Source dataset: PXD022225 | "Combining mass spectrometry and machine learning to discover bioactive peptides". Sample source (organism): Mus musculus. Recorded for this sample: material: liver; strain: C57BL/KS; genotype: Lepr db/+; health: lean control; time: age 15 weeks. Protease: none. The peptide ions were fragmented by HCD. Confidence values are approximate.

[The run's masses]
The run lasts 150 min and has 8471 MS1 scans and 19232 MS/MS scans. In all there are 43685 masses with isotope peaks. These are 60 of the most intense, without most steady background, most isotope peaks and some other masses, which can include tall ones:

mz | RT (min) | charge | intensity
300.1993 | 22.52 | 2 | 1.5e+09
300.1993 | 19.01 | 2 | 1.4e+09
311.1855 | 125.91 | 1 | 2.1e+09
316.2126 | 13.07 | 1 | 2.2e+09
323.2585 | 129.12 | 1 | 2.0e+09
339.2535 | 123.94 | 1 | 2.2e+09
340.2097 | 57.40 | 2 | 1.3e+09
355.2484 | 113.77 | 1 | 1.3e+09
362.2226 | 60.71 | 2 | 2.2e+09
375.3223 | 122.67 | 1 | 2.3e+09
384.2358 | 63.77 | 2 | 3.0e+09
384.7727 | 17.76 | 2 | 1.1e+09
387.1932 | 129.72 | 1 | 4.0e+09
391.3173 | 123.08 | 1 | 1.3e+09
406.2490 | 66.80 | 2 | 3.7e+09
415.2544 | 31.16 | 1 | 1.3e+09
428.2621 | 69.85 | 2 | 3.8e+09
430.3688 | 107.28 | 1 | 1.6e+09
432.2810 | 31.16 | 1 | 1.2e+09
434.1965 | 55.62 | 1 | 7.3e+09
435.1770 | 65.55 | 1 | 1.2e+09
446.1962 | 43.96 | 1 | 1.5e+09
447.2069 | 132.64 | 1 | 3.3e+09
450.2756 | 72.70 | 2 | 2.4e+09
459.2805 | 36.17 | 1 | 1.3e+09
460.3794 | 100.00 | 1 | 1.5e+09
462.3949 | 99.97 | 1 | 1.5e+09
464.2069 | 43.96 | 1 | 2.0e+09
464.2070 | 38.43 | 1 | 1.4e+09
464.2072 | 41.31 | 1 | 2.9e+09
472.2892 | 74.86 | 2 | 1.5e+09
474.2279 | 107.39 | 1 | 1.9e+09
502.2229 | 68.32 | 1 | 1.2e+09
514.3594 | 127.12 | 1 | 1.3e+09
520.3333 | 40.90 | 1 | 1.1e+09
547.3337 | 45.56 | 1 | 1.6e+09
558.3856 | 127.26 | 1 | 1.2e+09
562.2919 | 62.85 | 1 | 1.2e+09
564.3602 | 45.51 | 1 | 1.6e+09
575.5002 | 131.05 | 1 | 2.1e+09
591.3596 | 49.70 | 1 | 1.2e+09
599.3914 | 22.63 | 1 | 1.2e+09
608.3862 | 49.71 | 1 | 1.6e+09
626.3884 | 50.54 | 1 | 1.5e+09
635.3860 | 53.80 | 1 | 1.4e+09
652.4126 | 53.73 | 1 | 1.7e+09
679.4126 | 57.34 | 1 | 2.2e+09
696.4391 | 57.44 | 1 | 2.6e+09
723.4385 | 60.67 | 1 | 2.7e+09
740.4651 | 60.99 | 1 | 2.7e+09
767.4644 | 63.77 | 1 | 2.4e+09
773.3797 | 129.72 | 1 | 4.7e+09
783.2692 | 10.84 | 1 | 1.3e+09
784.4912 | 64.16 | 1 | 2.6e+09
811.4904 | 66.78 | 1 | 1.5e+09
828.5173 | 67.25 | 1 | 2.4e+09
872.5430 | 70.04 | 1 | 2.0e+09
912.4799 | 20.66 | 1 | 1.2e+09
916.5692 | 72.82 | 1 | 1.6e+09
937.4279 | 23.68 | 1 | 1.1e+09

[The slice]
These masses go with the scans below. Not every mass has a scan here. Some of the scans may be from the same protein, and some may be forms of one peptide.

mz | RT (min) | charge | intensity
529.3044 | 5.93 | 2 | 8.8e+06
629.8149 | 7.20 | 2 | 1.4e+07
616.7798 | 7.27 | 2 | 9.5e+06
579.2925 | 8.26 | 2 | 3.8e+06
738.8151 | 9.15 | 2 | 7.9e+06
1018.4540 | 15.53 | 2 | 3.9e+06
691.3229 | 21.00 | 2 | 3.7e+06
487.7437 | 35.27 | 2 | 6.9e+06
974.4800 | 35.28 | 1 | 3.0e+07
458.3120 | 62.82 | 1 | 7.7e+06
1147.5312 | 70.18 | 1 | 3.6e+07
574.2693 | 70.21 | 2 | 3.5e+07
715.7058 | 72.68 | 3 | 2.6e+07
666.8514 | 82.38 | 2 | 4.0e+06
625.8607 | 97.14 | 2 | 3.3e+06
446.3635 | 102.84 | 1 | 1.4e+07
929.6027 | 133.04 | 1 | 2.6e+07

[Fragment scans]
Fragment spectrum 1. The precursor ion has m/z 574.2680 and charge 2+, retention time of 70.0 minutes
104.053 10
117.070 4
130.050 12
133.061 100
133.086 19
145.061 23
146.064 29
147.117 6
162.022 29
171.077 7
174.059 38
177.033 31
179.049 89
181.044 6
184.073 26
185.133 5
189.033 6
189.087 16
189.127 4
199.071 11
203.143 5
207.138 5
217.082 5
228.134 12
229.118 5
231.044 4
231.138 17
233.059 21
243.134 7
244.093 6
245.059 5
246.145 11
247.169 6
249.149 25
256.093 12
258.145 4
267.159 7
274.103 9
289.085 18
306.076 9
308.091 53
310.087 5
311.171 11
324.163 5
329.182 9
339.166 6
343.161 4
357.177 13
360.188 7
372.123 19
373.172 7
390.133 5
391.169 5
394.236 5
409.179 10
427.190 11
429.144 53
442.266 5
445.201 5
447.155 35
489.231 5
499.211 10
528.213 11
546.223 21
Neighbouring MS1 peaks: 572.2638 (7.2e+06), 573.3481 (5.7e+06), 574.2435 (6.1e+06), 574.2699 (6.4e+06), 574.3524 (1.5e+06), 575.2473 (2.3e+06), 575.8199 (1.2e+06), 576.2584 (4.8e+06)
What each peak is: 133.06 y1 +N; 246.15 y2 +L; 360.19 y4 +GG; 489.23 y5 +E; 174.06 b1 +[Acetyl]-M; 289.09 b2 +D; 390.13 b3 +T; 447.16 b4 +G; 546.22 b5 +V; 228.13 y2-H2O; 229.12 y2-NH3; 343.16 y4-NH3; 372.12 b3-H2O; 429.14 b4-H2O; 528.21 b5-H2O; 146.06 a1; 244.09 int(EGG); 256.09 int(DTG-H2O); 258.15 int(TGV); 274.10 int(DTG); 357.18 int(IEGG); 373.17 int(DTGV); 104.05 Imm-M
Peptide call: [Acetyl]-MDTGVIEGGLN (0.99)
Source protein: Poly(rC)-binding protein 2 (Pcbp2, Q61990)

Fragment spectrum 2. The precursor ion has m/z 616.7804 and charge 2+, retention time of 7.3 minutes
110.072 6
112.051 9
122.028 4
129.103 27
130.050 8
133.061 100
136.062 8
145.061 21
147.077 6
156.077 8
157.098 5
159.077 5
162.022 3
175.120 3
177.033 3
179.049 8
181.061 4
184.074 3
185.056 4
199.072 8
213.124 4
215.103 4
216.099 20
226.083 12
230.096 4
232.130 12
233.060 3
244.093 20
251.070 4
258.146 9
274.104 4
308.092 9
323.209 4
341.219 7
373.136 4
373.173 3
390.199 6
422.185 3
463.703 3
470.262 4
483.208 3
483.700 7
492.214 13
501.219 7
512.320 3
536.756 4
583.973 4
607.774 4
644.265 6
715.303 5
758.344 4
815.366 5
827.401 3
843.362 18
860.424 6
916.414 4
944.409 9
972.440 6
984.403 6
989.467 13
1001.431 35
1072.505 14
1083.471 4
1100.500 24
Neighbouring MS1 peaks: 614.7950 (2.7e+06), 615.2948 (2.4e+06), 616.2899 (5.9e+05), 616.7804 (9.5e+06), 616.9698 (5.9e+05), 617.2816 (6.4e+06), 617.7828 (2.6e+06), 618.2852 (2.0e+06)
What each peak is: 133.06 y1 +N; 232.13 y2 +V; 390.20 y4 +TG; 860.42 y8; 989.47 y9 +E; 244.09 b2 +NE; 373.14 b3 +E; 644.27 b5 +DR; 715.30 b6 +A; 843.36 b7 +Q; 422.19 b7 2+; 944.41 b8 +T; 1001.43 b9 +G; 501.22 b9 2+; 1100.50 b10 +V; 215.10 y2-NH3; 373.17 y4-NH3; 972.44 y9-NH3; 226.08 b2-H2O; 463.70 b8-H2O 2+; 984.40 b9-NH3; 492.21 b9-H2O 2+; 1083.47 b10-NH3; 216.10 a2; 815.37 a7; 916.41 a8; 1072.51 a10; 607.77 precursor-H2O 2+; 129.10 int(GV-CO); 157.10 int(GV); 159.08 int(TG); 258.15 int(TGV)
Peptide call: NEEDRAQTGVN (0.99)
Source protein: Tryptophan 2,3-dioxygenase (Tdo2, P48776)

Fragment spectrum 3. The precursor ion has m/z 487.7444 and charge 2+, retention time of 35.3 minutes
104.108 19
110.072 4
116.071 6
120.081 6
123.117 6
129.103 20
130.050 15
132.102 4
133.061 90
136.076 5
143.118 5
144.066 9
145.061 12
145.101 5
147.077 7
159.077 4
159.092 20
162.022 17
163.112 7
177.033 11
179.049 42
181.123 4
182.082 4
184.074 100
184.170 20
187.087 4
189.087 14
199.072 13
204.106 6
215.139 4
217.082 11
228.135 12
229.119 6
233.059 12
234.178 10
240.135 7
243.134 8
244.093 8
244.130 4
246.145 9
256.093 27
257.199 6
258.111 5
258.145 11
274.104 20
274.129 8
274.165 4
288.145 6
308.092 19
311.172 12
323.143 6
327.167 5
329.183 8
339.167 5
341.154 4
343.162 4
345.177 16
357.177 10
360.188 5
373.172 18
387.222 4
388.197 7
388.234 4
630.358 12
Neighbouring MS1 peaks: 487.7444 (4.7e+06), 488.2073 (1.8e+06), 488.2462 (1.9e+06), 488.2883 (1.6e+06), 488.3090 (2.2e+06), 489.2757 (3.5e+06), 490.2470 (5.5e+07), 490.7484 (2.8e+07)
Relative to scan 1, the neutral mass is about 173.05 Da lighter. Recurring here: scan 1's y1, y2 and y4. Moved by the same mass: scan 1's b3 to 217.08 (b2 here), b4 to 274.10 (b3 here), b5 to 373.17 (b4 here).
What each peak is: 133.06 y1 +N; 246.15 y2 +L; 360.19 y4 +GG; 217.08 b2 +DT; 274.10 b3 +G; 373.17 b4 +V; 228.14 y2-H2O; 229.12 y2-NH3; 343.16 y4-NH3; 199.07 b2-H2O; 256.09 b3-H2O; 189.09 a2; 345.18 a4; 240.14 int(TGV-H2O); 244.09 int(EGG); 258.15 int(TGV); 357.18 int(IEGG)
Peptide call: DTGVIEGGLN (0.98)
Source protein: Poly(rC)-binding protein 2 (Pcbp2, Q61990)

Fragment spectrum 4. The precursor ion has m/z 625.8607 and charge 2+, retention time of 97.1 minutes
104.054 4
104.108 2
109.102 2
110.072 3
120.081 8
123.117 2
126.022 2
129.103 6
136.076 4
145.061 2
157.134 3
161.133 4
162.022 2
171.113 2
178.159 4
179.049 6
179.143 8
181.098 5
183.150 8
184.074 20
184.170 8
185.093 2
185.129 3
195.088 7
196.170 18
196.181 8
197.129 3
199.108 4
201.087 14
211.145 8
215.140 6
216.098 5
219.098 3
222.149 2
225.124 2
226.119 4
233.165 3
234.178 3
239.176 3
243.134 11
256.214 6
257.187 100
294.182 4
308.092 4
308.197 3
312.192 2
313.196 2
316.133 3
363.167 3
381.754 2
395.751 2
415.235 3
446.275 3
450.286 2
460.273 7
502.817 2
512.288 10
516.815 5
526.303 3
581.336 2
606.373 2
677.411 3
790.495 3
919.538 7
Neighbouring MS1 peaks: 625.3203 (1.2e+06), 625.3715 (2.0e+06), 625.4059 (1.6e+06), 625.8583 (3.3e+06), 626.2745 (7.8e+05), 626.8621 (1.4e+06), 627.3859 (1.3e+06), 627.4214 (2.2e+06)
What each peak is: 219.10 y2 +EA; 195.09 b2 +GH; 606.37 b6; 677.41 b7 +A; 790.50 b8 +L; 395.75 b8 2+; 919.54 b9 +E; 460.27 b9 2+; 516.82 b10 2+ +L; 581.34 b11 2+ +E; 201.09 y2-H2O; 110.07 Imm-H
Peptide call: GHKLGLALELEA (0.90)
Source protein: Non-selective voltage-gated ion channel VDAC2 (Vdac2, Q60930)

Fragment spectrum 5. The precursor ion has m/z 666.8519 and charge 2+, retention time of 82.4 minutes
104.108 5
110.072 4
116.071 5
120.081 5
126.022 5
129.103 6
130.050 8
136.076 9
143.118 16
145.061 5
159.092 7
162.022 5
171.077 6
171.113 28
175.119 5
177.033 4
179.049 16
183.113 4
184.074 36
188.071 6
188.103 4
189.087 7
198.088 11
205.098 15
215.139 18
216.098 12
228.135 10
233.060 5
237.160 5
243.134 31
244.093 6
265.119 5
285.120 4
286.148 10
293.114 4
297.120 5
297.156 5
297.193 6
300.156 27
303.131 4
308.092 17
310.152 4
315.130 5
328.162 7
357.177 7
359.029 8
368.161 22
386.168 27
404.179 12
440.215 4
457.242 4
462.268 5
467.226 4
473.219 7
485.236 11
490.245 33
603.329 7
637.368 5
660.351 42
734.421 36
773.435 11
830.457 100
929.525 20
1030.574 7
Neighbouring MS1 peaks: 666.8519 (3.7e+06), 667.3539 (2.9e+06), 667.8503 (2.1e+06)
What each peak is: 175.12 y1 +R; 490.25 y4 +PMS; 603.33 y5 +L; 660.35 y6 +G; 773.44 y7 +L; 830.46 y8 +G; 929.53 y9 +V; 1030.57 y10 +T; 189.09 b2 +ST; 303.13 b3 +N; 404.18 b4 +T; 473.22 y4-NH3; 171.08 b2-H2O; 285.12 b3-H2O; 386.17 b4-H2O; 485.24 b5-H2O; 228.14 int(GLG)
Peptide call: STNTVGLGLPMSR (0.99)
Source protein: Clathrin interactor 1 (Clint1, Q99KN9)

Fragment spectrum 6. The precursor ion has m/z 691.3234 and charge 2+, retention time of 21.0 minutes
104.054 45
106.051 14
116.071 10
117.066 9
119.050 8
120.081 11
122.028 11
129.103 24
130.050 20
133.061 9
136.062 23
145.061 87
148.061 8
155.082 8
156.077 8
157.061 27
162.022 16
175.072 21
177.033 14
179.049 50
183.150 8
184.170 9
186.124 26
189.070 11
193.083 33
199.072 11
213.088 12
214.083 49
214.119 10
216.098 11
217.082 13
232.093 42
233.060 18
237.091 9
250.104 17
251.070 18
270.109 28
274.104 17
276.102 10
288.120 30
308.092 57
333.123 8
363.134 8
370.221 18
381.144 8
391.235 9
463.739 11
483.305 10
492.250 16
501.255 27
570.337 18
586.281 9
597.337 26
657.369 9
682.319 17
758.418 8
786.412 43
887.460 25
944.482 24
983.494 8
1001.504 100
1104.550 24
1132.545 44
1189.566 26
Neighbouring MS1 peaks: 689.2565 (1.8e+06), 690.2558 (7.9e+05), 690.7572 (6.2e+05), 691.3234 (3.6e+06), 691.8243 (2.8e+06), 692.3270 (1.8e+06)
What each peak is: 106.05 y1 +S; 193.08 y2 +S; 250.10 y3 +G; 381.14 y4 +M; 214.12 b2 +NV; 370.22 b3 +R; 483.31 b4 +L; 570.34 b5 +S; 657.37 b6 +S; 786.41 b7 +E; 887.46 b8 +T; 944.48 b9 +G; 1001.50 b10 +G; 501.26 b10 2+; 1132.55 b11 +M; 1189.57 b12 +G; 175.07 y2-H2O; 232.09 y3-H2O; 363.13 y4-H2O; 463.74 b9-H2O 2+; 983.49 b10-H2O; 492.25 b10-H2O 2+; 586.28 b12-H2O 2+; 186.12 a2; 758.42 a7; 1104.55 a11; 682.32 precursor-H2O 2+; 117.07 int(GS-CO); 145.06 int(GS); 189.07 int(GM); 199.07 int(SE-H2O); 216.10 int(TGG); 217.08 int(SE); 270.11 int(ETG-H2O); 276.10 int(MGS); 288.12 int(ETG); 333.12 int(GMGS); 104.05 Imm-M
Peptide call: NVRLSSETGGMGSS (0.99)
Source protein: Poly(rC)-binding protein 2 (Pcbp2, Q61990)

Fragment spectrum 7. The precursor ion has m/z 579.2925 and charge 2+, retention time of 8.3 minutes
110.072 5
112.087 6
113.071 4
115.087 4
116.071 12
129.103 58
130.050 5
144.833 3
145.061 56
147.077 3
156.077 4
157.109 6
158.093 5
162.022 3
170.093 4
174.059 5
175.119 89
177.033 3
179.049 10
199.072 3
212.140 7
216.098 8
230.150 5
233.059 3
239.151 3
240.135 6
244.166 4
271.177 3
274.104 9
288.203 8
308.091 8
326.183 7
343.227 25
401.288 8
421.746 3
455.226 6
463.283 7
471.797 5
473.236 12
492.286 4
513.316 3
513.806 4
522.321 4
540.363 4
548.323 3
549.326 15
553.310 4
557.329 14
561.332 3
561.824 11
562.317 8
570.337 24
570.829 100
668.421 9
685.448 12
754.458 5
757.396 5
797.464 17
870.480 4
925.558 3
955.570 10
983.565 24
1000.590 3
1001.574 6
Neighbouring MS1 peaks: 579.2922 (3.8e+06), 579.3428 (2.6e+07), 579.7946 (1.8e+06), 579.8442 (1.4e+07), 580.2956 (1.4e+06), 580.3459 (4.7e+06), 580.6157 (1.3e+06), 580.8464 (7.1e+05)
What each peak is: none made
Peptide call: no confident match

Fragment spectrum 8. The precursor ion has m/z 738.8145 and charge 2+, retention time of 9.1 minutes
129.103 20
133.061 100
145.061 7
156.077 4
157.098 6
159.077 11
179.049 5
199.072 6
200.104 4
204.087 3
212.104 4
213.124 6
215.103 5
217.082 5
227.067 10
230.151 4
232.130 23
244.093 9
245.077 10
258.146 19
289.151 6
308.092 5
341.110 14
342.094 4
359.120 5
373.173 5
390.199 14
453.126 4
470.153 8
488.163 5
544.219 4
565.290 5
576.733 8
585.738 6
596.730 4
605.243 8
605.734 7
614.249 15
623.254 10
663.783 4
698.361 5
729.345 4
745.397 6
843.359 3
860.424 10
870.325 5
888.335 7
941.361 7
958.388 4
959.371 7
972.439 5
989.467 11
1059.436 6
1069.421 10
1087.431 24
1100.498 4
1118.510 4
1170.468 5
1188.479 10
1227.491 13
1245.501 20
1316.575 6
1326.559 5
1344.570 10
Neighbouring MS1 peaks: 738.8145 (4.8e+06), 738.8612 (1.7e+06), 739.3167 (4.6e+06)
Compared with scan 2, this peptide measures about 244.07 Da heavier. The peaks in common include that scan's y1, y2, y4, y8 and y9. Moved by the same mass, divided by the ion's charge: scan 2's b2 to 488.16 (b4 here), b5 to 888.34 (b7 here), b6 to 959.37 (b8 here), b7 to 1087.43 (b9 here), b7 2+ to 544.22 (b9 2+ here).
What each peak is: 133.06 y1 +N; 232.13 y2 +V; 289.15 y3 +G; 390.20 y4 +T; 745.40 y7 +RAQ; 860.42 y8 +D; 989.47 y9 +E; 1118.51 y10 +E; 245.08 b2 +ED; 359.12 b3 +N; 488.16 b4 +E; 888.34 b7 +EDR; 959.37 b8 +A; 1087.43 b9 +Q; 544.22 b9 2+; 1188.48 b10 +T; 1245.50 b11 +G; 623.25 b11 2+; 1344.57 b12 +V; 215.10 y2-NH3; 373.17 y4-NH3; 972.44 y9-NH3; 1100.50 y10-H2O; 227.07 b2-H2O; 341.11 b3-H2O; 342.09 b3-NH3; 470.15 b4-H2O; 870.33 b7-H2O; 941.36 b8-H2O; 1069.42 b9-H2O; 1170.47 b10-H2O; 585.74 b10-H2O 2+; 1227.49 b11-H2O; 614.25 b11-H2O 2+; 1326.56 b12-H2O; 663.78 b12-H2O 2+; 217.08 a2; 1059.44 a9; 1316.58 a12; 129.10 int(GV-CO); 157.10 int(GV); 159.08 int(TG); 200.10 int(AQ); 244.09 int(NE); 258.15 int(TGV)
Peptide call: EDNEEDRAQTGVN (0.99)
Source protein: Tryptophan 2,3-dioxygenase (Tdo2, P48776)

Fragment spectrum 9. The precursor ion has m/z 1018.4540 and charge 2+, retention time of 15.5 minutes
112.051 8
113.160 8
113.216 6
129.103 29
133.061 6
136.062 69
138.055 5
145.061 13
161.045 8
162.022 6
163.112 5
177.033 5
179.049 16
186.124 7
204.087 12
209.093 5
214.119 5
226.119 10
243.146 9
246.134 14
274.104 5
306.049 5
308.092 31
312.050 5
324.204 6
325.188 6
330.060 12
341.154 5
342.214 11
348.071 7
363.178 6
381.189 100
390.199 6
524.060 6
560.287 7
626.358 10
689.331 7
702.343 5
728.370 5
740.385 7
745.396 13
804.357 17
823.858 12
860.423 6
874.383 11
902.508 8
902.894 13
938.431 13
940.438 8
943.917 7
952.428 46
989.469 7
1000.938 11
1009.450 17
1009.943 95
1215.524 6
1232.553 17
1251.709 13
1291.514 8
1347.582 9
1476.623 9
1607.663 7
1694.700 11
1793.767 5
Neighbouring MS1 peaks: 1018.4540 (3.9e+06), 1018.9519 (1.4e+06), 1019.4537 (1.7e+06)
Relative to scan 8, the neutral mass is about 559.28 Da heavier. Shared peaks include scan 8's y1, y4, y7, y8 and y9. Moved by the same mass, divided by the ion's charge: scan 8's b2 to 804.36 (b7 here), b9 2+ to 823.86 (b14 2+ here), b11 2+ to 902.89 (b16 2+ here).
What each peak is: 133.06 y1 +N; 390.20 y4 +TGV; 745.40 y7 +RAQ; 860.42 y8 +D; 989.47 y9 +E; 1232.55 y11 +NE; 1347.58 y12 +D; 1476.62 y13 +E; 1607.66 y14 +M; 1694.70 y15 +S; 1793.77 y16 +V; 243.15 b2 +KN; 342.21 b3 +V; 560.29 b5 +SM; 689.33 b6 +E; 804.36 b7 +D; 1291.51 b11; 823.86 b14 2+ +RAQ; 874.38 b15 2+ +T; 902.89 b16 2+ +G; 952.43 b17 2+ +V; 214.12 y2-H2O; 728.37 y7-NH3; 1215.52 y11-NH3; 226.12 b2-NH3; 324.20 b3-H2O; 325.19 b3-NH3; 943.92 b17-NH3 2+; 1009.45 precursor-H2O 2+; 1009.94 precursor-NH3 2+
Peptide call: KNVSMEDNEEDRAQTGVN (0.99)
Source protein: Tryptophan 2,3-dioxygenase (Tdo2, P48776)

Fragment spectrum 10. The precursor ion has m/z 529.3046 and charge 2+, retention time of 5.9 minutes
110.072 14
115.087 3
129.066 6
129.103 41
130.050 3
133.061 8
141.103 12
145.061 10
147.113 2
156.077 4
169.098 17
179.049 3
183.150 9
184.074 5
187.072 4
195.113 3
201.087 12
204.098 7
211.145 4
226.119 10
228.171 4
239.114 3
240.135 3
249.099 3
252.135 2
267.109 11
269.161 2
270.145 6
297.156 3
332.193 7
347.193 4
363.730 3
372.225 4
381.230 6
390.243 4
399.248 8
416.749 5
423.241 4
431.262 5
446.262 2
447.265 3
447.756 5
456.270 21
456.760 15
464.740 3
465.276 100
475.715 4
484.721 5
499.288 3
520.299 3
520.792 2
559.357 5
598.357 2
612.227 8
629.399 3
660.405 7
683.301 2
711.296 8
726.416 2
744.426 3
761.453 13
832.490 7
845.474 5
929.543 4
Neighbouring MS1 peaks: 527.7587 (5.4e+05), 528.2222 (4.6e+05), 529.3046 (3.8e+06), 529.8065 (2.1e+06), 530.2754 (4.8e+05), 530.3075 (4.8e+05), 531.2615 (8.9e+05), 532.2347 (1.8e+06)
What each peak is: 133.06 y1 +N; 204.10 y2 +A; 332.19 y3 +K; 431.26 y4 +V; 559.36 y5 +K; 660.41 y6 +T; 761.45 y7 +T; 381.23 y7 2+; 832.49 y8 +A; 416.75 y8 2+; 929.54 y9 +P; 465.28 y9 2+; 129.07 b2 +GA; 226.12 b3 +P; 297.16 b4 +A; 726.42 b8; 187.07 y2-NH3; 744.43 y7-NH3; 372.23 y7-H2O 2+; 456.27 y9-H2O 2+; 456.76 y9-NH3 2+; 269.16 a4; 520.30 precursor-H2O 2+; 520.79 precursor-NH3 2+; 141.10 int(AP-CO); 169.10 int(AP); 228.17 int(KV); 240.14 int(APA); 252.14 int(PAT-H2O); 270.15 int(PAT); 499.29 int(PATTK); 598.36 int(PATTKV)
Peptide call: GAPATTKVKAN (0.99)
Source protein: Very long chain fatty acid elongase 1 (Elovl1, Q9JLJ5)

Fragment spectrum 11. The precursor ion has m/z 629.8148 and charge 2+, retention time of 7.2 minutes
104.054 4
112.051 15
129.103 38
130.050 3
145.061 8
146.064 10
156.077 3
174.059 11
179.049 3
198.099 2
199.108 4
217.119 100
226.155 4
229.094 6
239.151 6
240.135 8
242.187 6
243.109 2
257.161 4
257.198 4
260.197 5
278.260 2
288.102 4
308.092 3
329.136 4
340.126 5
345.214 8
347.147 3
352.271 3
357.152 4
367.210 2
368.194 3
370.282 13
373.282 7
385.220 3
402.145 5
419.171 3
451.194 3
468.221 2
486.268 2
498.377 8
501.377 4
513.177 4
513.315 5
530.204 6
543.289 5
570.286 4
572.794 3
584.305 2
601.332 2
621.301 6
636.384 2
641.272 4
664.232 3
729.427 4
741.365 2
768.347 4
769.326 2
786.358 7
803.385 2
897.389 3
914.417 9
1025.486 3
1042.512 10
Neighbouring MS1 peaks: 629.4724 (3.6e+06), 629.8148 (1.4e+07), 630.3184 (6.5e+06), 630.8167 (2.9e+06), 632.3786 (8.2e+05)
What each peak is: 217.12 y2 +PT; 345.21 y3 +K; 601.33 y5 +QQ; 729.43 y6 +K; 486.27 y8 2+ +NQ; 543.29 y9 2+ +N; 174.06 b1 +[Acetyl]-M; 288.10 b2 +N; 402.15 b3 +N; 530.20 b4 +Q; 786.36 b6 +KQ; 914.42 b7 +Q; 1042.51 b8 +K; 570.29 b9 2+ +P; 199.11 y2-H2O; 584.31 y5-NH3; 513.18 b4-NH3; 641.27 b5-NH3; 768.35 b6-H2O; 769.33 b6-NH3; 897.39 b7-NH3; 1025.49 b8-NH3; 146.06 a1; 621.30 precursor-NH3 2+; 226.16 int(KP); 229.09 int(NN); 243.11 int(NQ); 257.16 int(QK); 357.15 int(NNQ); 385.22 int(QKQ); 513.32 int(KQQK); 104.05 Imm-M
Peptide call: [Acetyl]-MNNQKQQKPT (0.99)
Source protein: eIF5-mimic protein 2 (Bzw1, Q9CQC6)

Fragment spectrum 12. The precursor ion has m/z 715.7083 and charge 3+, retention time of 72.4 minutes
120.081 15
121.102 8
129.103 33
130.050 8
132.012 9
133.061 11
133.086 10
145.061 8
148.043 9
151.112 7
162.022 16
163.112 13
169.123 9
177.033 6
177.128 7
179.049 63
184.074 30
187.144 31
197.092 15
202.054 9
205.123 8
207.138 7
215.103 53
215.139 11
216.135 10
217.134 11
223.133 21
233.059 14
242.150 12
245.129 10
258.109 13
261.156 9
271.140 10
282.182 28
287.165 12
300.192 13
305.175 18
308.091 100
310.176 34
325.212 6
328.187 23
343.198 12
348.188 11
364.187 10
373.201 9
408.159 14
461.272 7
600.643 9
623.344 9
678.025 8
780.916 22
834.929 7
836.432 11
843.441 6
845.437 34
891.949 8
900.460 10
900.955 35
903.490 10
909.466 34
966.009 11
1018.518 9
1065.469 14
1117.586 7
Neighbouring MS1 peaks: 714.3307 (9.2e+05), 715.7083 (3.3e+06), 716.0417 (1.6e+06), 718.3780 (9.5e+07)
What each peak is: 133.06 y1 +N; 261.16 y2 +K; 348.19 y3 +S; 461.27 y4 +L; 903.49 y8; 1018.52 y9 +D; 1117.59 y10 +V; 623.34 y11 2+ +K; 780.92 y14 2+ +SEV; 845.44 y15 2+ +E; 909.47 y16 2+ +Q; 966.01 y17 2+ +L; 678.03 y18 3+ +T; 215.10 b2 +[Acetyl]-AT; 328.19 b3 +L; 836.43 y15-H2O 2+; 900.46 y16-H2O 2+; 900.96 y16-NH3 2+; 197.09 b2-H2O; 310.18 b3-H2O; 300.19 a3; 343.20 int(TLQ)
Peptide call: [Acetyl]-ATLQESEVKVDGEQKLSKN (0.99)
Source protein: Lysine--tRNA ligase (Kars1, Q99MN1)

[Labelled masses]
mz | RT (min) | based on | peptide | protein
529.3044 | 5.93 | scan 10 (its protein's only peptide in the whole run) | GAPATTKVKAN | Elovl1 (rests on one peptide)
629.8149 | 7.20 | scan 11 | [Acetyl]-MNNQKQQKPT | Bzw1
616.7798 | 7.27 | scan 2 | NEEDRAQTGVN | Tdo2
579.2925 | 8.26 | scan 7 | unknown | -
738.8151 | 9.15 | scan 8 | EDNEEDRAQTGVN | Tdo2
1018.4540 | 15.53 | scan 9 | KNVSMEDNEEDRAQTGVN | Tdo2
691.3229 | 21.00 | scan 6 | NVRLSSETGGMGSS | Pcbp2
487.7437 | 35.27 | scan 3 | DTGVIEGGLN | Pcbp2
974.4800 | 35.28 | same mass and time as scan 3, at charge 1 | DTGVIEGGLN | Pcbp2
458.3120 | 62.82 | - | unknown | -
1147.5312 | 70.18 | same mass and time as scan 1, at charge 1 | [Acetyl]-MDTGVIEGGLN | Pcbp2
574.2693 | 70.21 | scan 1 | [Acetyl]-MDTGVIEGGLN | Pcbp2
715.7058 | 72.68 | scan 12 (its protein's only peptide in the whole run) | [Acetyl]-ATLQESEVKVDGEQKLSKN | Kars1 (rests on one peptide)
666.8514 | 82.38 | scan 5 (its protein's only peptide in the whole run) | STNTVGLGLPMSR | Clint1 (rests on one peptide)
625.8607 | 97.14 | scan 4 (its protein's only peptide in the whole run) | GHKLGLALELEA | Vdac2 (rests on one peptide)
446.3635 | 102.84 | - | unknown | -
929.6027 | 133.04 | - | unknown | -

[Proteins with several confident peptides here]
- Scans 1, 3 and 6: 3 peptides of Poly(rC)-binding protein 2 (Pcbp2, Q61990). These scans cover residues 1-11 and 349-362 of its 362 residues.
- Scans 2, 8 and 9: 3 peptides of Tryptophan 2,3-dioxygenase (Tdo2, P48776). These scans cover residues 16-33 of its 406 residues.